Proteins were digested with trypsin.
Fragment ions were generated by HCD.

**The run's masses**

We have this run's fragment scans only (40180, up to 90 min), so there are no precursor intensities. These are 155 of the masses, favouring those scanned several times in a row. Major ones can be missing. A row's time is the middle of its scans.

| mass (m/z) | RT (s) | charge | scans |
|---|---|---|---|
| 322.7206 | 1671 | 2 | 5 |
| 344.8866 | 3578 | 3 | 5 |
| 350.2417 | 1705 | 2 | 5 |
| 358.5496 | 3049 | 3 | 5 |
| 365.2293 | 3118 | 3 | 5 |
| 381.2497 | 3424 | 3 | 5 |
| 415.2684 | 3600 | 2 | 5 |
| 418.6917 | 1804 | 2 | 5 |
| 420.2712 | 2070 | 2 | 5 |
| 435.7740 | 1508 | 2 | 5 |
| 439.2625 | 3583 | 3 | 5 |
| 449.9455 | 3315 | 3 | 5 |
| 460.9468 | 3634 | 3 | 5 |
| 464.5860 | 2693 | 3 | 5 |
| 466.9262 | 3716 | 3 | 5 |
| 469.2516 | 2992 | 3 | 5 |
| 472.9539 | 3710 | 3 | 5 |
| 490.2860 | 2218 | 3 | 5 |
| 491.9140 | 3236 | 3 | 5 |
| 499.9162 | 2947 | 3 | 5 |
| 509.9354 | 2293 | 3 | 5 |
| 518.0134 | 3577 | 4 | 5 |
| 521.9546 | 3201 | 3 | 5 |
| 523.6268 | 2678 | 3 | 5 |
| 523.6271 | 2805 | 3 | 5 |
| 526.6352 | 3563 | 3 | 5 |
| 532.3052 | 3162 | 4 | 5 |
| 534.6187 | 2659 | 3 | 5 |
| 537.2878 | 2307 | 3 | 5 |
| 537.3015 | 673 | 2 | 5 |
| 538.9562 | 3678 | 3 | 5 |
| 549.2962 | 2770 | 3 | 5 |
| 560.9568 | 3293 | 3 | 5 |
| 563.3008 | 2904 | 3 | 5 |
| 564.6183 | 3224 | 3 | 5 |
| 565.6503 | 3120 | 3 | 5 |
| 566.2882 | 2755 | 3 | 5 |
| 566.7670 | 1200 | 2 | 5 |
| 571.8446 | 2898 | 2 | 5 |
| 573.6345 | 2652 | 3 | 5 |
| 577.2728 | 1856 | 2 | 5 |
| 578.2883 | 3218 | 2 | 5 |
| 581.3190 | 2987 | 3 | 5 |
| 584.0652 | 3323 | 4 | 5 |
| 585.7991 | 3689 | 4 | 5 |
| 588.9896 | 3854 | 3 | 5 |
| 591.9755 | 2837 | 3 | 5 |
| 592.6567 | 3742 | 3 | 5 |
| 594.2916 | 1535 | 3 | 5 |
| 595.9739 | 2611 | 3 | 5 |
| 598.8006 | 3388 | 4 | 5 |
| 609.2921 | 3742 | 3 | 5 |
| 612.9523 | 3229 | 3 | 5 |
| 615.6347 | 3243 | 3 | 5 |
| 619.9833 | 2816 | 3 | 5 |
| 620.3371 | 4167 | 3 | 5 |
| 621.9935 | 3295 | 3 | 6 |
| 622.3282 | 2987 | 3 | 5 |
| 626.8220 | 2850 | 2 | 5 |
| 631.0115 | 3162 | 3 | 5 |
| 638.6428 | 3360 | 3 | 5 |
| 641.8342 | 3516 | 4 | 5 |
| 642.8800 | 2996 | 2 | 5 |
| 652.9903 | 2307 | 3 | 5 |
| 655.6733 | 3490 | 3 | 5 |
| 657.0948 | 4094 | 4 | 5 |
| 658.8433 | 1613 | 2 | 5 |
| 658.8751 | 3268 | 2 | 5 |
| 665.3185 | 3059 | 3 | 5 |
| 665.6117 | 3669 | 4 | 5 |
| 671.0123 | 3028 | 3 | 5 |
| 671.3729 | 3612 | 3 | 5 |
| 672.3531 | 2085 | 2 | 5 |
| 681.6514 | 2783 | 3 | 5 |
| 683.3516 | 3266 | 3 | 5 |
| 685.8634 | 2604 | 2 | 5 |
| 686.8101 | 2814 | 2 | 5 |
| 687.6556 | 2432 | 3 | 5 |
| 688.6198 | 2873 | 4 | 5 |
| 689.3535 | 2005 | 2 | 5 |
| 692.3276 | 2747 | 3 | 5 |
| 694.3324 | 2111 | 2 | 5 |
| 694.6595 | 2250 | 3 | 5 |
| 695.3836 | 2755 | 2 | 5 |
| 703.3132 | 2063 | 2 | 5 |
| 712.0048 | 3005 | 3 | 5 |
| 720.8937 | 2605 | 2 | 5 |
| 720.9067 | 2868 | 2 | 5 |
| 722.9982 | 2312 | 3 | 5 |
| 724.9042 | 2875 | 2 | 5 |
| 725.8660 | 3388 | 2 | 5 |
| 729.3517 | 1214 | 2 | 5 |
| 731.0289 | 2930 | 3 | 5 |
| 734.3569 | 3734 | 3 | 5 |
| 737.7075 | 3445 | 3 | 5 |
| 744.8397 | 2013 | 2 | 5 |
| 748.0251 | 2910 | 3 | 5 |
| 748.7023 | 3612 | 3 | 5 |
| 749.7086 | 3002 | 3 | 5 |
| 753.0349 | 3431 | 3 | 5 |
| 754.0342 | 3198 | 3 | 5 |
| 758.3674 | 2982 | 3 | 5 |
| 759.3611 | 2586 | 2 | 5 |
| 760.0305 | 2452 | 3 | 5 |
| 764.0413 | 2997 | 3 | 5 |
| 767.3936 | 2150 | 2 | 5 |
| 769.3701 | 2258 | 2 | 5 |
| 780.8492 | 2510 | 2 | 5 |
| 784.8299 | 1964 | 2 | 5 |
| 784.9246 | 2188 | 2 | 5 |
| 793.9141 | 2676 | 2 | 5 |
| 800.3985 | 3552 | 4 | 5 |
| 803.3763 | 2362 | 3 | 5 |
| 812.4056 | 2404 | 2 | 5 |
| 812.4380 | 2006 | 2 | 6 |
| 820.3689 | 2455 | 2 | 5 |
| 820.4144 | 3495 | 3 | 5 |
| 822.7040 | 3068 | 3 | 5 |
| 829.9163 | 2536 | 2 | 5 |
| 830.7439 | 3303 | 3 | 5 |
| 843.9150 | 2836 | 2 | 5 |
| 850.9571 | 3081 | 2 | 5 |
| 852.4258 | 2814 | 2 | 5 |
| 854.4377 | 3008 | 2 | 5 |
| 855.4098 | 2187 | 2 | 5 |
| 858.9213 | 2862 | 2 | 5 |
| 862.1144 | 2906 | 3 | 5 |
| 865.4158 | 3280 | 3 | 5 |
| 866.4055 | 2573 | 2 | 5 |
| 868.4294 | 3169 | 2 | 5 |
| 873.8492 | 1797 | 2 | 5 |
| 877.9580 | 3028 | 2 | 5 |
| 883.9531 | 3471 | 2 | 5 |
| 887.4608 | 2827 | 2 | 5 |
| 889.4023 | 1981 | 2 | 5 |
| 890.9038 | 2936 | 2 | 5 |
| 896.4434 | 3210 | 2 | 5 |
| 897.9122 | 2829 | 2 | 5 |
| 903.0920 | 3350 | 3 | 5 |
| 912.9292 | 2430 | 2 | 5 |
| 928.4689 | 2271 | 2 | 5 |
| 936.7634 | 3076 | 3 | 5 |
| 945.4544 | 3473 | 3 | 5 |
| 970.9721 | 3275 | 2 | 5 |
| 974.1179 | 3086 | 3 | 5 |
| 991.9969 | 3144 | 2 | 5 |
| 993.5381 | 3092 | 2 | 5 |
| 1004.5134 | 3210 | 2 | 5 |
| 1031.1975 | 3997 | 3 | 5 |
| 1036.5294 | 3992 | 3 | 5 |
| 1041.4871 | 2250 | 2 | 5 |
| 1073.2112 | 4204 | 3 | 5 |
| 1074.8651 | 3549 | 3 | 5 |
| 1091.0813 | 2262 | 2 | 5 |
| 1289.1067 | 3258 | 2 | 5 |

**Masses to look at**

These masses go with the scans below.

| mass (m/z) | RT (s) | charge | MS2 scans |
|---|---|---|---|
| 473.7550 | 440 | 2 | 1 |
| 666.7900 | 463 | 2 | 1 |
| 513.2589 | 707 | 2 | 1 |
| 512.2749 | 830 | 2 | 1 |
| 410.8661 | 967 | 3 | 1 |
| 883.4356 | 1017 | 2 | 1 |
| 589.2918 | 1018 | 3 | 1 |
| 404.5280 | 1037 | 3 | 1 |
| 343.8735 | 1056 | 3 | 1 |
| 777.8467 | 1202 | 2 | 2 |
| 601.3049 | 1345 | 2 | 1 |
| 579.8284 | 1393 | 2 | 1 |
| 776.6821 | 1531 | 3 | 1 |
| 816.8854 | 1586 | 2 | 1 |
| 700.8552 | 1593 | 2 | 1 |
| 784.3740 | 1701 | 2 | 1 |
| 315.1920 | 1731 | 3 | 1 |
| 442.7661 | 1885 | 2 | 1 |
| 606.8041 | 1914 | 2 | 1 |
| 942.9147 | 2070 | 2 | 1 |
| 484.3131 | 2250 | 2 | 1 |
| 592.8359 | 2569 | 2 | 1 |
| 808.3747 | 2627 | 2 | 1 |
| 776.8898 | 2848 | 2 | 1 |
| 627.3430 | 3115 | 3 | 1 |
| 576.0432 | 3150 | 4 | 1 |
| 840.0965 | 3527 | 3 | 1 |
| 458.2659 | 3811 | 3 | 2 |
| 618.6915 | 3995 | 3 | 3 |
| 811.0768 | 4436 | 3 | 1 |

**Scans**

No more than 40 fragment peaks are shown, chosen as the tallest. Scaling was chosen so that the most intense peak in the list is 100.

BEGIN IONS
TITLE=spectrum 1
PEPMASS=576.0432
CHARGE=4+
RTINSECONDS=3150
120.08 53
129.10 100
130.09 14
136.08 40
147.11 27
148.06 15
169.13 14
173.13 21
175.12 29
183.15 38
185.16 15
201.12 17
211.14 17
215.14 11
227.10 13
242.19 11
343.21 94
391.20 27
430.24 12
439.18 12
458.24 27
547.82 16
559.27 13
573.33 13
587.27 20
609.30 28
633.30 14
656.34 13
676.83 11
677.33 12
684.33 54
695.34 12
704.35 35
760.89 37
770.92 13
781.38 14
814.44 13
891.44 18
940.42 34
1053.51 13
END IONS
Match: IKQ(+0.98)FEEEMEKLLPPEDPAR at M+1, favoured; or IKQFEEEMEKLLPPEDPAR at M+2, outside chance
The 1 Da shift has two readings: isotope or deamidation.
Fragment annotation, taking the likeliest candidate: imm. F (120.08); y1+ (175.12); b2+ (242.19); y3+ (343.21); y7++ (391.20); internal-PPED (439.18); y4+ (458.24); y5+ (587.27); y6+ (684.33); b11-NH3++ (695.34); y7+ (781.38)

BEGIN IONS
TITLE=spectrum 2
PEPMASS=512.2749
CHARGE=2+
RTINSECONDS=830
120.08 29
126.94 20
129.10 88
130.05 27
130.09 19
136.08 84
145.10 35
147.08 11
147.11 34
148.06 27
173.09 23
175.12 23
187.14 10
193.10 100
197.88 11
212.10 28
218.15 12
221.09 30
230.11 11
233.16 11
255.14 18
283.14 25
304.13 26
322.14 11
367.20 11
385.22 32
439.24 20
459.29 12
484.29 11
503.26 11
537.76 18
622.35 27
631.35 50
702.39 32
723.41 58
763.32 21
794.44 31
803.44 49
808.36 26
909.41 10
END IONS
Match: GATATYLQAK, secure
Fragment annotation: y1-H2O+ (129.10); y1-NH3+ (130.09); imm. Y (136.08); y1+ (147.11); b3-H2O+ (212.10); y2+ (218.15); b3+ (230.11); b4-H2O+ (283.14); y8-H2O++ (439.24); y4+ (459.29); y5+ (622.35); y6+ (723.41); y7+ (794.44)
Likely interfering peptide: GYTAFVHTK/2 at m/z 512.27, with b2+ (221.09); b3+ (322.14); y3+ (385.22); y4+ (484.29); y5+ (631.35); y6+ (702.39); y7+ (803.44)

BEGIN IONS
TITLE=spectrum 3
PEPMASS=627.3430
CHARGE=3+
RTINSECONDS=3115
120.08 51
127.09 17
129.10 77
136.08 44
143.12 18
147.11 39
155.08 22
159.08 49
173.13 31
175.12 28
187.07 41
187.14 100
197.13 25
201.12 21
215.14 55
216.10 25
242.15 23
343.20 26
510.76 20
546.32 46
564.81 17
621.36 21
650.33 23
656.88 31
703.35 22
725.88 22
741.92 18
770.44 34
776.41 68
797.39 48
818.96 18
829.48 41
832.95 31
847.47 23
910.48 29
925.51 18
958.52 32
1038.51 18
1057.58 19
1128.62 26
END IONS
Match: DAGPGGLAIAVEGPAKSEIK, secure
Fragment annotation: y1-H2O+ (129.10); y1+ (147.11); a2+ (159.08); b2+ (187.07); a3+ (216.10); internal-GLA (242.15); y17+++ (546.32); y11++ (564.81); y12++ (621.36); y13++ (656.88); y15++ (741.92); y16++ (770.44); y17++ (818.96); y8+ (829.48); y18++ (847.47); y9+ (958.52); y10+ (1057.58); y11+ (1128.62)

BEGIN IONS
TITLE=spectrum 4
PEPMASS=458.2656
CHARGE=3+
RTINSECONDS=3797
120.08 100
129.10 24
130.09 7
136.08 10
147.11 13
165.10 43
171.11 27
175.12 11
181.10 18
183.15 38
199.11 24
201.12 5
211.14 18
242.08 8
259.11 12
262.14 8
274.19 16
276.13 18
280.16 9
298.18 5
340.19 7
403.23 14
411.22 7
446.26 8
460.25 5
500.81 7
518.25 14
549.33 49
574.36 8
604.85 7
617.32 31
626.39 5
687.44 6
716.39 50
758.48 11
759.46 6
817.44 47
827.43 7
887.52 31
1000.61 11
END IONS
Match: FQPLEALKAIDK, secure
Fragment annotation: imm. F (120.08); y1-H2O+ (129.10); y1-NH3+ (130.09); y1+ (147.11); b2-NH3+ (259.11); y2+ (262.14); b2+ (276.13); internal-PLE (340.19); internal-PLEA (411.22); y4+ (446.26); y9++ (500.81); y10++ (549.33); y5+ (574.36); y11-NH3++ (604.85); y6+ (687.44); y7+ (758.48); y8+ (887.52); y9+ (1000.61)

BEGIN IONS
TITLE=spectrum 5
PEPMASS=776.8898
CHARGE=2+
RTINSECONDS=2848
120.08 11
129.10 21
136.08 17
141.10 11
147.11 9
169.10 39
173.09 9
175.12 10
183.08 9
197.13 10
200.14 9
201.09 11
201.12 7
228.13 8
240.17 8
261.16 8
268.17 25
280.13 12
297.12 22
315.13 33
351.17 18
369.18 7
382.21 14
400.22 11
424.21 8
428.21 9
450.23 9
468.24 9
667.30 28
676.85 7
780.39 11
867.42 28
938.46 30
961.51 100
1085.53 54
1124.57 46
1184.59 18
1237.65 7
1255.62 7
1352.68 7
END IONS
Match: EAPAVFASIGADYNK, secure
Fragment annotation: imm. F (120.08); y1-H2O+ (129.10); imm. Y (136.08); internal-AP-CO (141.10); y1+ (147.11); internal-AP (169.10); a2+ (173.09); b2-H2O+ (183.08); b2+ (201.09); internal-SI (201.12); y2+ (261.16); internal-PAV (268.17); b3-H2O+ (280.13); b4-H2O+ (351.17); b4+ (369.18); y3+ (424.21); b5-H2O+ (450.23); b5+ (468.24); y6+ (667.30); y13++ (676.85); y7+ (780.39); y8+ (867.42); y9+ (938.46); y10+ (1085.53); y11+ (1184.59); y13+ (1352.68)
Likely interfering peptide: EANIYPVQVSFER/2 at m/z 776.39, with y1+ (175.12); b3+ (315.13); b4+ (428.21); y8+ (961.51); y9+ (1124.57)

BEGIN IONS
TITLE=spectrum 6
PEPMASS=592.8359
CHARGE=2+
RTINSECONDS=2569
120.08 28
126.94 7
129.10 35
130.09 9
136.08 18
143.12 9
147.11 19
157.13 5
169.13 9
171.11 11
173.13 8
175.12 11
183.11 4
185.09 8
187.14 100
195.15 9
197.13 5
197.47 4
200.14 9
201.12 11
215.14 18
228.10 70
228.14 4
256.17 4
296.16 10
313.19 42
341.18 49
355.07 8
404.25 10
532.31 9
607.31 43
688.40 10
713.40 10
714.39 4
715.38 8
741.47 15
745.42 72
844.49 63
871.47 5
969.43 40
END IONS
Match: (+42.01)-ANIVGGVQGTVK, secure
Fragment annotation: y1-H2O+ (129.10); y1-NH3+ (130.09); y1+ (147.11); internal-TV-CO (173.13); internal-TV-H2O (183.11); internal-NI-CO (200.14); internal-TV (201.12); b2+ (228.10); internal-NI (228.14); a3+ (313.19); b3+ (341.18); y4+ (404.25); y5+ (532.31); y7+ (688.40); y8+ (745.42); y9+ (844.49)

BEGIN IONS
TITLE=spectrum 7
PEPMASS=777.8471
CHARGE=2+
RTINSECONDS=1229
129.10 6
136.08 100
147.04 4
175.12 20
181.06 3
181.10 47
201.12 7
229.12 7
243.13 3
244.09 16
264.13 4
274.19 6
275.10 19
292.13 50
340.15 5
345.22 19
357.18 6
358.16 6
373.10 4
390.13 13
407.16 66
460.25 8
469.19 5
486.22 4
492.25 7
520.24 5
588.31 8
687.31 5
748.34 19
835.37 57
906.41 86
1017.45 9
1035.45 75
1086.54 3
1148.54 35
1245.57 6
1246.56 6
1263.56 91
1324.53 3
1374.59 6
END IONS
Match: YQDLEASC(+57.02)QDAVR, secure
Fragment annotation: imm. Y (136.08); y1+ (175.12); internal-DL-CO (201.12); internal-DL (229.12); internal-LE (243.13); internal-QD (244.09); a2+ (264.13); y2+ (274.19); b2-NH3+ (275.10); b2+ (292.13); internal-DLE-H2O (340.15); y3+ (345.22); internal-QDL (357.18); internal-DLE (358.16); b3-NH3+ (390.13); b3+ (407.16); y4+ (460.25); internal-QDLE (486.22); a4+ (492.25); b4+ (520.24); y5+ (588.31); y12-H2O++ (687.31); y6+ (748.34); y7+ (835.37); y8+ (906.41); y9-H2O+ (1017.45); y9+ (1035.45); y10+ (1148.54); y11+ (1263.56); y12-NH3+ (1374.59)

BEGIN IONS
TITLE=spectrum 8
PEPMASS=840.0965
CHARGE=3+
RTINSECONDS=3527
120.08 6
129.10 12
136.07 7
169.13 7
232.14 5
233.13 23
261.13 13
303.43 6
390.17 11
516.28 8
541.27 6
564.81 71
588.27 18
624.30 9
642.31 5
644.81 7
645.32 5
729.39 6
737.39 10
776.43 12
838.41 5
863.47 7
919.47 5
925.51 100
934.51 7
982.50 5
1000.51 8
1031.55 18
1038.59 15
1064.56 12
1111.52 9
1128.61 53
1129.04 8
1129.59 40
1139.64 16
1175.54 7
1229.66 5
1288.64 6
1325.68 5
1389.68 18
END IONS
Match: M(+15.99)LEGEESRLNITPPASPVFGASAK at M+1, probable
Fragment annotation: imm. F (120.08); y1-H2O+ (129.10); a2+ (233.13); b2+ (261.13); b3+ (390.17); y11++ (516.28); y12++ (564.81); b10++ (588.27); b11++ (644.81); y8+ (776.43); y9+ (863.47); y10+ (934.51); y11+ (1031.55); y21++ (1064.56); y12+ (1128.61); b10+ (1175.54); y13+ (1229.66); b11+ (1288.64); b12-CH4SO+ (1325.68); b12+ (1389.68)

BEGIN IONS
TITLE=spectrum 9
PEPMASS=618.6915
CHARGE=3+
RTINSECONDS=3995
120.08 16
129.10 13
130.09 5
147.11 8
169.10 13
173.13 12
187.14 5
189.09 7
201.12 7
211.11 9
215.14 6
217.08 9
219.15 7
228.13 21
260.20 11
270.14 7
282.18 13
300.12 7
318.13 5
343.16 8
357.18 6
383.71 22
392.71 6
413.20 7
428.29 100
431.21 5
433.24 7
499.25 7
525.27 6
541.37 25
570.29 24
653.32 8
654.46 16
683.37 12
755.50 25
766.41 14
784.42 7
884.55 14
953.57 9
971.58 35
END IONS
Match: unassigned

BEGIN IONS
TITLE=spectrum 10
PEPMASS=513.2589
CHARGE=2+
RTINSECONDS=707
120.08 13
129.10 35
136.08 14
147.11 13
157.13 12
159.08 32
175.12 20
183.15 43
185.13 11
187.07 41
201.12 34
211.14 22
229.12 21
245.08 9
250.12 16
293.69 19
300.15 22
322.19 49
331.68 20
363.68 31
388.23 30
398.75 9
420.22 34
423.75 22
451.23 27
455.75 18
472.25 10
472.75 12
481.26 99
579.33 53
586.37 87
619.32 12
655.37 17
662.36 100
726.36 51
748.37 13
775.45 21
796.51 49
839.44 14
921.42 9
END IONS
Match: DAIM(+15.99)KEFR, secure
Fragment annotation: imm. F (120.08); a2+ (159.08); y1+ (175.12); b2+ (187.07); b3+ (300.15); y2+ (322.19); y5-CH4SO++ (331.68); y5++ (363.68); y6-CH4SO++ (388.23); y6++ (420.22); y7-CH4SO++ (423.75); y3+ (451.23); y7++ (455.75); precursor-CH4SO++ (481.26); y4+ (579.33); y5-CH4SO+ (662.36); y5+ (726.36); y6-CH4SO+ (775.45); y6+ (839.44)

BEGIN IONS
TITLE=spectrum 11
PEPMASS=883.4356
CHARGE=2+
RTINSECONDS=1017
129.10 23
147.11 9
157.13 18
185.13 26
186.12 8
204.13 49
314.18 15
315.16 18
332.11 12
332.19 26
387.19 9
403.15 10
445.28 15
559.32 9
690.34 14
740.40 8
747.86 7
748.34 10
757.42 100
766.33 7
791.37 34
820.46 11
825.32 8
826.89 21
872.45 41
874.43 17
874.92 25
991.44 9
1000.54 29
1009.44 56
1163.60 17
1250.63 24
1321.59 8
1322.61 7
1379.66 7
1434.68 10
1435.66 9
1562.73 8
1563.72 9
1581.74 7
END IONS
Match: IASDESYKDPTNLQGK, secure
Fragment annotation: y1-H2O+ (129.10); y1+ (147.11); a2+ (157.13); b2+ (185.13); y2-H2O+ (186.12); y2+ (204.13); y3-H2O+ (314.18); y3-NH3+ (315.16); internal-SDE (332.11); y3+ (332.19); b4+ (387.19); internal-ASDE (403.15); y4+ (445.28); y5+ (559.32); y12++ (690.34); y7-NH3+ (740.40); y13++ (747.86); y7+ (757.42); b7+ (766.33); y14++ (791.37); y15++ (826.89); y8+ (872.45); precursor-H2O++ (874.43); precursor-NH3++ (874.92); b9-H2O+ (991.44); y9+ (1000.54); b9+ (1009.44); y10+ (1163.60); y11+ (1250.63); b12+ (1321.59); b13+ (1434.68); b14+ (1562.73); y14-H2O+ (1563.72); y14+ (1581.74)

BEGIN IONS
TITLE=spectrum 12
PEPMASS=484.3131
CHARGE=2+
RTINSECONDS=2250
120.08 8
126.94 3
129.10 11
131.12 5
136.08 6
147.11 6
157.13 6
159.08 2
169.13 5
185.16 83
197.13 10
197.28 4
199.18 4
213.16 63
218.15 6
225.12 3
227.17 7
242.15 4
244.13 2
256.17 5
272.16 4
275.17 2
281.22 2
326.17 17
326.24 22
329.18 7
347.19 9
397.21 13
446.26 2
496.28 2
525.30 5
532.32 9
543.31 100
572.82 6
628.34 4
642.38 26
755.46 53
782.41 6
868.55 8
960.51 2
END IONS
Match: VLLVPVEAK, secure
Fragment annotation: y1-H2O+ (129.10); y1+ (147.11); internal-VP-CO (169.13); a2+ (185.16); internal-VP (197.13); internal-LL-CO (199.18); b2+ (213.16); y2+ (218.15); internal-LL (227.17); y5++ (272.16); internal-PVE (326.17); b3+ (326.24); y3-H2O+ (329.18); y3+ (347.19); internal-PVEA (397.21); y4+ (446.26); y5-H2O+ (525.30); y5+ (543.31); y6+ (642.38); y7+ (755.46); y8+ (868.55)

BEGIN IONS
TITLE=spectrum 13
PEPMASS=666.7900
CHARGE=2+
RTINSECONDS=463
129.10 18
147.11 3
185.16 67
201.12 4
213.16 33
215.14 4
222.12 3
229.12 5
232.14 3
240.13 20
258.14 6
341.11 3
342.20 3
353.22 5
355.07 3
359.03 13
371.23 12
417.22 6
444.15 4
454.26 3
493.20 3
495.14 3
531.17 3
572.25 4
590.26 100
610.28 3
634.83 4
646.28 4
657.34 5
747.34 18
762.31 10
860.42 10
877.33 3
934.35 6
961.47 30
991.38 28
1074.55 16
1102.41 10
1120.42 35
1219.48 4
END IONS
Match: IVEGGDGDPGC(+57.02)EK, secure
Fragment annotation: y1-H2O+ (129.10); y1+ (147.11); a2+ (185.16); internal-VE-CO (201.12); b2+ (213.16); internal-VE (229.12); y2-H2O+ (258.14); b3+ (342.20); internal-PGC(+57.02)E (444.15); y4+ (493.20); y5-H2O+ (572.25); y5+ (590.26); b7-H2O+ (610.28); y7+ (762.31); y8+ (877.33); y9+ (934.35); y10+ (991.38); y11-H2O+ (1102.41); y11+ (1120.42); y12+ (1219.48)

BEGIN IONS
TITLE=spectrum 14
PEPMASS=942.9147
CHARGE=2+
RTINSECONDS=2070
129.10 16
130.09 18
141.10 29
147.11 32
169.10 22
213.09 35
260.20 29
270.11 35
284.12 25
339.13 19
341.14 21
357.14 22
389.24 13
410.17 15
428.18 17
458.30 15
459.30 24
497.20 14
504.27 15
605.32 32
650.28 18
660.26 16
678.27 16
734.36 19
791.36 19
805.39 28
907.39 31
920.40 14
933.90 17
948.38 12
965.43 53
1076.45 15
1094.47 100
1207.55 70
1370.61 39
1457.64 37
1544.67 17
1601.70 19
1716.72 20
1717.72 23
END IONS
Match: APDGSSYIEC(+57.02)AETDEIK, secure
Fragment annotation: y1-H2O+ (129.10); y1-NH3+ (130.09); a2+ (141.10); y1+ (147.11); b2+ (169.10); internal-PD (213.09); y2+ (260.20); internal-PDG (270.11); b3+ (284.12); b4+ (341.14); internal-PDGS (357.14); y3+ (389.24); b5-H2O+ (410.17); b5+ (428.18); b6-H2O+ (497.20); y4+ (504.27); y5+ (605.32); a7+ (650.28); b7-H2O+ (660.26); b7+ (678.27); y6+ (734.36); b8+ (791.36); y7+ (805.39); y16++ (907.39); b9+ (920.40); precursor-H2O++ (933.90); y8+ (965.43); y9-H2O+ (1076.45); y9+ (1094.47); y10+ (1207.55); y11+ (1370.61); y12+ (1457.64); y13+ (1544.67); y14+ (1601.70); y15+ (1716.72); y15+ 13C (1717.72)

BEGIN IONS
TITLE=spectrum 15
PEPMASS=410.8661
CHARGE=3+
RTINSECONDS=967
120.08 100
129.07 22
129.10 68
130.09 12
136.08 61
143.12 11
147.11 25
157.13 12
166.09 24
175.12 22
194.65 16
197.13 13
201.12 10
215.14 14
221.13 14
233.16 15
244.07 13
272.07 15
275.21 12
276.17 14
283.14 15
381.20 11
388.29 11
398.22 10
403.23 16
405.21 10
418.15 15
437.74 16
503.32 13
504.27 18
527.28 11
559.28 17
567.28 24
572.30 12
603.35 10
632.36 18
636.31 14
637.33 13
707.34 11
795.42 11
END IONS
Match: QC(+57.02)FYEDIKK, secure
Fragment annotation: imm. F (120.08); y1-H2O+ (129.10); y1-NH3+ (130.09); imm. Y (136.08); y1+ (147.11); y3++ (194.65); b2-NH3+ (272.07); y2+ (275.21); y3+ (388.29); y6++ (398.22); b3-H2O+ (418.15); y4+ (503.32); y5+ (632.36); y6+ (795.42)

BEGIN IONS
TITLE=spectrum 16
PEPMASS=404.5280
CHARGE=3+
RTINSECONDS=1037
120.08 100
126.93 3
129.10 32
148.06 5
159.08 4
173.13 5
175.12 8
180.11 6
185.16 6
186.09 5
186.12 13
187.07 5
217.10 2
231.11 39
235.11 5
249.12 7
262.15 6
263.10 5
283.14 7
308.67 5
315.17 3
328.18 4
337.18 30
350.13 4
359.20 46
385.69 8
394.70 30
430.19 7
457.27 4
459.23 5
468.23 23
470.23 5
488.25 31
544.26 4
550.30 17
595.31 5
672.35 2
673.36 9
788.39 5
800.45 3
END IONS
Match: EFFDGKEPSR, secure
Fragment annotation: imm. F (120.08); y1+ (175.12); y3++ (180.11); internal-GK (186.12); internal-FD-CO (235.11); a2+ (249.12); y2+ (262.15); internal-FD (263.10); y5++ (308.67); internal-GKE (315.17); y6-H2O++ (328.18); y6++ (337.18); y3+ (359.20); y7-H2O++ (385.69); y7++ (394.70); internal-DGKE (430.19); y8-H2O++ (459.23); y8++ (468.23); y4-H2O+ (470.23); y4+ (488.25); y6+ (673.36); y7+ (788.39)

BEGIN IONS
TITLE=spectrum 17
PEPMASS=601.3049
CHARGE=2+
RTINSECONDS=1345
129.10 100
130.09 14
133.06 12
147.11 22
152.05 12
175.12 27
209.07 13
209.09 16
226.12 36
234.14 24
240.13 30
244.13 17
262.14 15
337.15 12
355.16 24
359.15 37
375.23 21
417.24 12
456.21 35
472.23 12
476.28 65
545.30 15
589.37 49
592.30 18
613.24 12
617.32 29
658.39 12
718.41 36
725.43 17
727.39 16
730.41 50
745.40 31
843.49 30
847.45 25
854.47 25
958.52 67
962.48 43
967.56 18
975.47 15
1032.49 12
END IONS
Match: (-17.03)-QKDEEITSLR, secure
Fragment annotation: y1+ (175.12); b2+ (240.13); b3-H2O+ (337.15); b3+ (355.16); y3+ (375.23); y4+ (476.28); y5+ (589.37); precursor-H2O++ (592.30); b5+ (613.24); y6+ (718.41); y7+ (847.45); y8+ (962.48)

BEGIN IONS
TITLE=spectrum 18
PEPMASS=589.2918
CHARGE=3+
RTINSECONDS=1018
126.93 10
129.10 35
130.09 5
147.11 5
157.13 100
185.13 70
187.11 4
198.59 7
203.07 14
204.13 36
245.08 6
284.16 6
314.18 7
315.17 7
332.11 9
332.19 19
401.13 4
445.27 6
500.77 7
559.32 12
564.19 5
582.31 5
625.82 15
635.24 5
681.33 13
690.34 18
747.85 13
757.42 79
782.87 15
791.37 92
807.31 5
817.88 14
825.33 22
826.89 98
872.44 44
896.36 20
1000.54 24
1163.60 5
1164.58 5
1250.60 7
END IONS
The same neutral mass as scan 11, in a different charge state and at about the same time. The peaks in common include that scan's y7+, y8+, y9+, y10+, y12++, y13++, y14++ and y15++.
Match: IASDESYKDPTNLQGK, secure
Fragment annotation: y1-H2O+ (129.10); y1-NH3+ (130.09); y1+ (147.11); a2+ (157.13); b2+ (185.13); y2-NH3+ (187.11); internal-SD (203.07); y2+ (204.13); internal-DE (245.08); y3-H2O+ (314.18); y3-NH3+ (315.17); internal-SDE (332.11); y3+ (332.19); y4+ (445.27); y9++ (500.77); y5+ (559.32); y10++ (582.31); y11++ (625.82); y12-H2O++ (681.33); y12++ (690.34); y13++ (747.85); y7+ (757.42); y14-NH3++ (782.87); y14++ (791.37); y15-H2O++ (817.88); y15++ (826.89); y8+ (872.44); y9+ (1000.54); y10+ (1163.60)

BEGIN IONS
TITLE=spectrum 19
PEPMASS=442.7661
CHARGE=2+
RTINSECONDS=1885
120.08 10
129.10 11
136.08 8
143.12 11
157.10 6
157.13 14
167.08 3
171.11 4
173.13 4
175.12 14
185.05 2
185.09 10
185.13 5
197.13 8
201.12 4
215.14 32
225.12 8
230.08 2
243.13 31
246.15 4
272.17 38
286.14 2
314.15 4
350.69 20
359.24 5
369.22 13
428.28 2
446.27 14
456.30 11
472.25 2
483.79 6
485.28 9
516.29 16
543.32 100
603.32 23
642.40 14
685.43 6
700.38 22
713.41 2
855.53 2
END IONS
Match: ELVPSLAR, probable
Fragment annotation: internal-PS-CO (157.10); internal-LA-CO (157.13); internal-PS-H2O (167.08); internal-SL-CO (173.13); y1+ (175.12); internal-PS (185.09); internal-LA (185.13); internal-VP (197.13); internal-SL (201.12); a2+ (215.14); b2-H2O+ (225.12); b2+ (243.13); y2+ (246.15); y5++ (272.17); y3+ (359.24); y4+ (446.27); y5+ (543.32); y6+ (642.40)

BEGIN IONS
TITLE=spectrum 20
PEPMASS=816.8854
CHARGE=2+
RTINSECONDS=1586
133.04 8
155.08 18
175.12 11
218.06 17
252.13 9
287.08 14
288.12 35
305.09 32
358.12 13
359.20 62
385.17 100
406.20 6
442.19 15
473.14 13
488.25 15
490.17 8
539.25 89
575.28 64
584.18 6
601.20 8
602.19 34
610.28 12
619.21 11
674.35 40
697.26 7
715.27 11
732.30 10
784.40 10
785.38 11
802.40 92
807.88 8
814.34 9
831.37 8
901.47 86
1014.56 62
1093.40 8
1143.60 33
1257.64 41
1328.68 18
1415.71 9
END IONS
Match: C(+57.02)GSANELVQVSEPSR, secure
Fragment annotation: a1+ (133.04); y1+ (175.12); b2+ (218.06); b3-H2O+ (287.08); b3+ (305.09); b4-H2O+ (358.12); y3+ (359.20); b5-NH3+ (473.14); y4+ (488.25); b5+ (490.17); y5+ (575.28); b6-H2O+ (601.20); b6-NH3+ (602.19); b6+ (619.21); y6+ (674.35); b7-NH3+ (715.27); b7+ (732.30); y7-H2O+ (784.40); y7-NH3+ (785.38); y7+ (802.40); precursor-H2O++ (807.88); b8-NH3+ (814.34); b8+ (831.37); y8+ (901.47); y9+ (1014.56); y10+ (1143.60); y11+ (1257.64); y12+ (1328.68); y13+ (1415.71)

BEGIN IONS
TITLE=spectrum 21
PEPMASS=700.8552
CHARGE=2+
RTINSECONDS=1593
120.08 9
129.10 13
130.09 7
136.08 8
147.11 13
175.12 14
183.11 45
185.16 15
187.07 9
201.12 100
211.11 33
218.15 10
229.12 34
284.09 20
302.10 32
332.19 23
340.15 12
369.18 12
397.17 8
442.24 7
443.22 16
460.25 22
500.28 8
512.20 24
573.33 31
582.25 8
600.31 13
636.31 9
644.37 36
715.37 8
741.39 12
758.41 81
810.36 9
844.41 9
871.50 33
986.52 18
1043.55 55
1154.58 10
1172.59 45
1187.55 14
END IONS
Match: EVEGDINALQNAK, secure
Fragment annotation: y1-H2O+ (129.10); y1-NH3+ (130.09); y1+ (147.11); internal-EG (187.07); a2+ (201.12); b2-H2O+ (211.11); y2+ (218.15); b2+ (229.12); internal-EGD-H2O (284.09); internal-EGD (302.10); y3+ (332.19); b3-H2O+ (340.15); b4-H2O+ (397.17); y4-H2O+ (442.24); y4-NH3+ (443.22); y4+ (460.25); b5-H2O+ (512.20); y5+ (573.33); y6+ (644.37); y7-NH3+ (741.39); y7+ (758.41); b8-H2O+ (810.36); y8+ (871.50); y9+ (986.52); y10+ (1043.55); y11-H2O+ (1154.58); y11+ (1172.59)

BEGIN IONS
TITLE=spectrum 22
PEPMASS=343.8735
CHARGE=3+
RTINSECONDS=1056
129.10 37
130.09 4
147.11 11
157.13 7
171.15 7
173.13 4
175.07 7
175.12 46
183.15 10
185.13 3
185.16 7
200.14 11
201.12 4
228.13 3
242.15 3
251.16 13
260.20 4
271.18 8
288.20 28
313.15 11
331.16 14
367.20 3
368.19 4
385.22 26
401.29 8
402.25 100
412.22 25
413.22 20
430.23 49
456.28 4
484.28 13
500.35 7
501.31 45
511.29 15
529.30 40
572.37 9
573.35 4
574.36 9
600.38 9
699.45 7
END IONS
Match: DSKVVVNLR, secure
Fragment annotation: a2+ (175.07); y1+ (175.12); internal-NL-CO (200.14); internal-NL (228.13); y2-NH3+ (271.18); y2+ (288.20); b3-H2O+ (313.15); b3+ (331.16); y3-NH3+ (385.22); y3+ (402.25); b4-H2O+ (412.22); b4+ (430.23); y4+ (501.31); b5-H2O+ (511.29); b5+ (529.30); y5+ (600.38); y6+ (699.45)

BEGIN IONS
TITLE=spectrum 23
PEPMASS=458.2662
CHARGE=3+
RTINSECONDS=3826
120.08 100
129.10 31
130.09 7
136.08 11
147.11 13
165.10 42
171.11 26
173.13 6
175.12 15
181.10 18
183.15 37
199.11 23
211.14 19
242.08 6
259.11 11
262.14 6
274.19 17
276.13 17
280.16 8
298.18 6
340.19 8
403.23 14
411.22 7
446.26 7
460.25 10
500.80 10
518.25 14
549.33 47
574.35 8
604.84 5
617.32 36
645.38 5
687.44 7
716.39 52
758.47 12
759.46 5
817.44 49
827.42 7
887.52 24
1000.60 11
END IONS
Same precursor as scan 4 and at about the same time. The peaks in common include scan 4's y4+, y5+, y6+, y7+, y8+, y9+, y9++ and y10++.
Match: FQPLEALKAIDK, secure
Fragment annotation: imm. F (120.08); y1-H2O+ (129.10); y1-NH3+ (130.09); y1+ (147.11); b2-NH3+ (259.11); y2+ (262.14); b2+ (276.13); internal-PLE (340.19); internal-PLEA (411.22); y4+ (446.26); y9++ (500.80); y10++ (549.33); y5+ (574.35); b11-H2O++ (604.84); y6+ (687.44); y7+ (758.47); y8+ (887.52); y9+ (1000.60)

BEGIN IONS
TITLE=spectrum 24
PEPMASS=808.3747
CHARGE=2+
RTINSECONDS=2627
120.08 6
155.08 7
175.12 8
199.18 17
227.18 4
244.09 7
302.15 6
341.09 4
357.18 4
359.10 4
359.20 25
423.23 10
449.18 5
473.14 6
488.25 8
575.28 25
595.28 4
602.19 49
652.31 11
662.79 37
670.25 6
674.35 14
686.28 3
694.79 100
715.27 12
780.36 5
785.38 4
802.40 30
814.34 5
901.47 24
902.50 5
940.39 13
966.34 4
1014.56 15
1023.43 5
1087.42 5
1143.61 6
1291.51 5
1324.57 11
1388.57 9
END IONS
Against scan 20, the neutral mass is about 17.02 Da lighter. The peaks in common include scan 20's y3+, y4+, y5+, y6+, y7+, y8+, y9+ and y10+. Moved by the same mass: that scan's b5+ to 473.14, b6+ to 602.19, b7+ to 715.27, b8+ to 814.34.
Match: C(+39.99)GSANELVQVSEPSR, favoured
Fragment annotation: y1+ (175.12); internal-NE (244.09); b4-H2O+ (341.09); internal-NEL (357.18); b4+ (359.10); y3+ (359.20); b5+ (473.14); y4+ (488.25); y5+ (575.28); b6+ (602.19); y6+ (674.35); b7+ (715.27); y7-NH3+ (785.38); y7+ (802.40); b8+ (814.34); y8+ (901.47); y9+ (1014.56); y10+ (1143.61)

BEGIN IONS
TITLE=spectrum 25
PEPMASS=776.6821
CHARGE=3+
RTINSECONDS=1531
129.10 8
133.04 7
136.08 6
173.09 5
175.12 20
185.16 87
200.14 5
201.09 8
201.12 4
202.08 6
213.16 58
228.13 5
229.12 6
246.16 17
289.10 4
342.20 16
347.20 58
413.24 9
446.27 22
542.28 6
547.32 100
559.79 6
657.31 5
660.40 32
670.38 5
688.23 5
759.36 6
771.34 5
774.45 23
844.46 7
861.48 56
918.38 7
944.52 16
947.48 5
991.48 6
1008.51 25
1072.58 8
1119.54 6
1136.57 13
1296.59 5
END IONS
Match: LVEAEDNM(+15.99)NC(+57.02)QM(+15.99)SNITVTAR, secure
Fragment annotation: imm. C(cam) (133.04); internal-TA (173.09); y1+ (175.12); a2+ (185.16); internal-NI-CO (200.14); internal-EA (201.09); internal-TV (201.12); internal-SN (202.08); b2+ (213.16); internal-NI (228.13); internal-VE (229.12); y2+ (246.16); internal-C(+57.02)Q (289.10); b3+ (342.20); y3+ (347.20); b4+ (413.24); y4+ (446.27); b5+ (542.28); y5+ (547.32); y10-H2O++ (559.79); b6+ (657.31); y6+ (660.40); y7+ (774.45); y8-NH3+ (844.46); y8+ (861.48); b8+ (918.38); y9-CH4SO+ (944.52); y9-NH3+ (991.48); y9+ (1008.51); y10-CH4SO+ (1072.58); y10-NH3+ (1119.54); y10+ (1136.57)

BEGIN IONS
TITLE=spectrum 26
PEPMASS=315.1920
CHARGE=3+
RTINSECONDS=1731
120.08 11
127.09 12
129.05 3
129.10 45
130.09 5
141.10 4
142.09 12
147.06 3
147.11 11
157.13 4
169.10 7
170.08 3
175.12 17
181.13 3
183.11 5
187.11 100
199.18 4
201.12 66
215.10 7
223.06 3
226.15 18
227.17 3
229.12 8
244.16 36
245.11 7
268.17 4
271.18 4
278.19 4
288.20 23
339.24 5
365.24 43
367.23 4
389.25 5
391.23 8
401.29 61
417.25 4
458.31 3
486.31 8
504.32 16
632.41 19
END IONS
Match: unassigned

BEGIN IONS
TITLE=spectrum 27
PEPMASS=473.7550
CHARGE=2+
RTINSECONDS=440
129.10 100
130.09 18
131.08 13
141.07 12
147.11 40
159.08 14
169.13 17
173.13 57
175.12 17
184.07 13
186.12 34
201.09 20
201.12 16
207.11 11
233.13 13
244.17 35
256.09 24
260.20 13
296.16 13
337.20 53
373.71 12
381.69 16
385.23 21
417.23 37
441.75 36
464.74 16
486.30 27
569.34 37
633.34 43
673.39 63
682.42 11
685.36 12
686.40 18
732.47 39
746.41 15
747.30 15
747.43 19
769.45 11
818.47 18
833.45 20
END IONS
Match: (+42.01)-ASLM(+15.99)NKPK, secure
Fragment annotation: y1-H2O+ (129.10); y1-NH3+ (130.09); y1+ (147.11); b2+ (201.09); y2+ (244.17); b3-H2O+ (296.16); y6++ (373.71); y7-CH4SO++ (385.23); y7++ (417.23); precursor-CH4SO++ (441.75); precursor-H2O++ (464.74); y4+ (486.30); y5-CH4SO+ (569.34); y5+ (633.34); y6-CH4SO+ (682.42); y7-CH4SO+ (769.45); y7+ (833.45)

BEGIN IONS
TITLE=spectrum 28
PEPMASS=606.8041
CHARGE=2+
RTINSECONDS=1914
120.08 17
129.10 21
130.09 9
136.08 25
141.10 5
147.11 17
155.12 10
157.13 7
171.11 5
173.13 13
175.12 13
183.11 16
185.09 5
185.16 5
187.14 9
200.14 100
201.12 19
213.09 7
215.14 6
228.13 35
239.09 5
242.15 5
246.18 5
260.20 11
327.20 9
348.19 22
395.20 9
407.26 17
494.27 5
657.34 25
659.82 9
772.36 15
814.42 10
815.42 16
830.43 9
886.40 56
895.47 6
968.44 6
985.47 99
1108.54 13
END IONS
Match: NIVNDYVGYR, secure
Fragment annotation: imm. Y (136.08); y1+ (175.12); a2+ (200.14); b2+ (228.13); b3+ (327.20); y3+ (395.20); y4+ (494.27); y5+ (657.34); y6+ (772.36); y7+ (886.40); y8-NH3+ (968.44); y8+ (985.47)

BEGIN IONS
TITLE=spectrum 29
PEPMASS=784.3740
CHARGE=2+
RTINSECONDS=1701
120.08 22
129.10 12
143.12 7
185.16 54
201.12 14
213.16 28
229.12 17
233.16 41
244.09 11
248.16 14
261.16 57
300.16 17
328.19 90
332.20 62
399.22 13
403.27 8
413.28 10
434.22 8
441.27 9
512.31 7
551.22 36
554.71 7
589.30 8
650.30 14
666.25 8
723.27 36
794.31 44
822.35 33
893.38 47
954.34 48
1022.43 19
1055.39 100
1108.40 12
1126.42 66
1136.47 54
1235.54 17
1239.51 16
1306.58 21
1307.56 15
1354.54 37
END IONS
Match: LFAVNEAGDSEADTK at M+1, secure
Fragment annotation: imm. F (120.08); y1-H2O+ (129.10); a2+ (233.16); internal-AGD (244.09); y2+ (248.16); b2+ (261.16); b3+ (332.20); y4+ (434.22); y6+ (650.30); y8+ (822.35); y9+ (893.38); y10+ (1022.43); y11+ (1136.47); y12+ (1235.54); y13+ (1306.58)

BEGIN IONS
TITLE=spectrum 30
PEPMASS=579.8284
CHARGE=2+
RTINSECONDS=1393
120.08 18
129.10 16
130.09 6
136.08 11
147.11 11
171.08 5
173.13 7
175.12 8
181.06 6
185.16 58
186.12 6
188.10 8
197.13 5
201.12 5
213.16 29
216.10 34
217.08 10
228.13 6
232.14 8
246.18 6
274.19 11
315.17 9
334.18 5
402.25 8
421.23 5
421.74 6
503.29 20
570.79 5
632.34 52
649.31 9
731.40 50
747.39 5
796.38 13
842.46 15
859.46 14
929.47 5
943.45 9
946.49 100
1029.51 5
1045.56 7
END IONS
Match: LVSQVETAVGR, secure
Fragment annotation: y1+ (175.12); a2+ (185.16); internal-SQ-CO (188.10); b2+ (213.16); internal-SQ (216.10); internal-QV (228.13); y2+ (232.14); internal-VSQ (315.17); y4+ (402.25); y8-H2O++ (421.23); y5+ (503.29); y6+ (632.34); y7+ (731.40); y8+ (859.46); y9-NH3+ (929.47); y9+ (946.49); y10+ (1045.56)

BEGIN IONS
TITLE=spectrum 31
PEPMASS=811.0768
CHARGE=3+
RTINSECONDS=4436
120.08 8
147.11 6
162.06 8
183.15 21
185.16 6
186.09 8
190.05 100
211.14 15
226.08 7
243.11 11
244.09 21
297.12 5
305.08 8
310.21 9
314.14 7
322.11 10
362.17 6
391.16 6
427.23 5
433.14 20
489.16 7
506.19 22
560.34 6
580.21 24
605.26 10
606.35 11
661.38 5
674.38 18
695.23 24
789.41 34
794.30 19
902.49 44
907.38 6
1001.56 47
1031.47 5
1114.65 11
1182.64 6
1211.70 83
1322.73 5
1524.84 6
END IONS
Match: (+42.01)-M(+15.99)DQFDVIANQPIVIDNGSGVIK, secure
Fragment annotation: imm. F (120.08); y1+ (147.11); a1+ (162.06); internal-PI-CO (183.15); internal-AN (186.09); b1+ (190.05); internal-PI (211.14); internal-NQ (243.11); internal-DQ (244.09); b2+ (305.08); internal-PIV (310.21); internal-ANQ (314.14); internal-FDV (362.17); internal-DQF (391.16); internal-IANQ (427.23); b3+ (433.14); internal-DQFD (506.19); y6+ (560.34); b4+ (580.21); y12++ (606.35); y13-H2O++ (661.38); y7+ (674.38); b5+ (695.23); y8+ (789.41); b6+ (794.30); y9+ (902.49); b7+ (907.38); y10+ (1001.56); y11+ (1114.65); y12+ (1211.70); y13-NH3+ (1322.73); y15+ (1524.84)

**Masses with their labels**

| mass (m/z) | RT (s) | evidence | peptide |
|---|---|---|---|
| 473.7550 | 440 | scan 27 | (+42.01)-ASLM(+15.99)NKPK |
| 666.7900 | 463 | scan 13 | IVEGGDGDPGC(+57.02)EK |
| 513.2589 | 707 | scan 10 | DAIM(+15.99)KEFR |
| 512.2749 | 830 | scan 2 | GATATYLQAK |
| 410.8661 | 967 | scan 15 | QC(+57.02)FYEDIKK |
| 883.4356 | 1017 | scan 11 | IASDESYKDPTNLQGK |
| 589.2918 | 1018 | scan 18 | IASDESYKDPTNLQGK |
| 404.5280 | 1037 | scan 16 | EFFDGKEPSR |
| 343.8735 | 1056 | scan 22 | DSKVVVNLR |
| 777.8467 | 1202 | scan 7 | YQDLEASC(+57.02)QDAVR |
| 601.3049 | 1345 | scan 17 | (-17.03)-QKDEEITSLR |
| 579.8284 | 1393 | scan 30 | LVSQVETAVGR |
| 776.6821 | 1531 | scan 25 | LVEAEDNM(+15.99)NC(+57.02)QM(+15.99)SNITVTAR |
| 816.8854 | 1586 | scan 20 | C(+57.02)GSANELVQVSEPSR |
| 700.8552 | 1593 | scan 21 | EVEGDINALQNAK |
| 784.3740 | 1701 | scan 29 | LFAVNEAGDSEADTK at M+1 |
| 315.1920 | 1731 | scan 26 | unknown |
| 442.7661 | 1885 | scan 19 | ELVPSLAR |
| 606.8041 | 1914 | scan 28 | NIVNDYVGYR |
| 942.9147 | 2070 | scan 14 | APDGSSYIEC(+57.02)AETDEIK |
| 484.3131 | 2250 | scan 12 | VLLVPVEAK |
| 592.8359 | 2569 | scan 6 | (+42.01)-ANIVGGVQGTVK |
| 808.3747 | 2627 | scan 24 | C(+39.99)GSANELVQVSEPSR (uncertain) |
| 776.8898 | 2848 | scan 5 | EAPAVFASIGADYNK |
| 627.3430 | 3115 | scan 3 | DAGPGGLAIAVEGPAKSEIK |
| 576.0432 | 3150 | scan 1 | IKQ(+0.98)FEEEMEKLLPPEDPAR at M+1 (uncertain) |
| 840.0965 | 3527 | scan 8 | M(+15.99)LEGEESRLNITPPASPVFGASAK at M+1 |
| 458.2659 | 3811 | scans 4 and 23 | FQPLEALKAIDK |
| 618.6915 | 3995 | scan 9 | unknown |
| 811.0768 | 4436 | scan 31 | (+42.01)-M(+15.99)DQFDVIANQPIVIDNGSGVIK |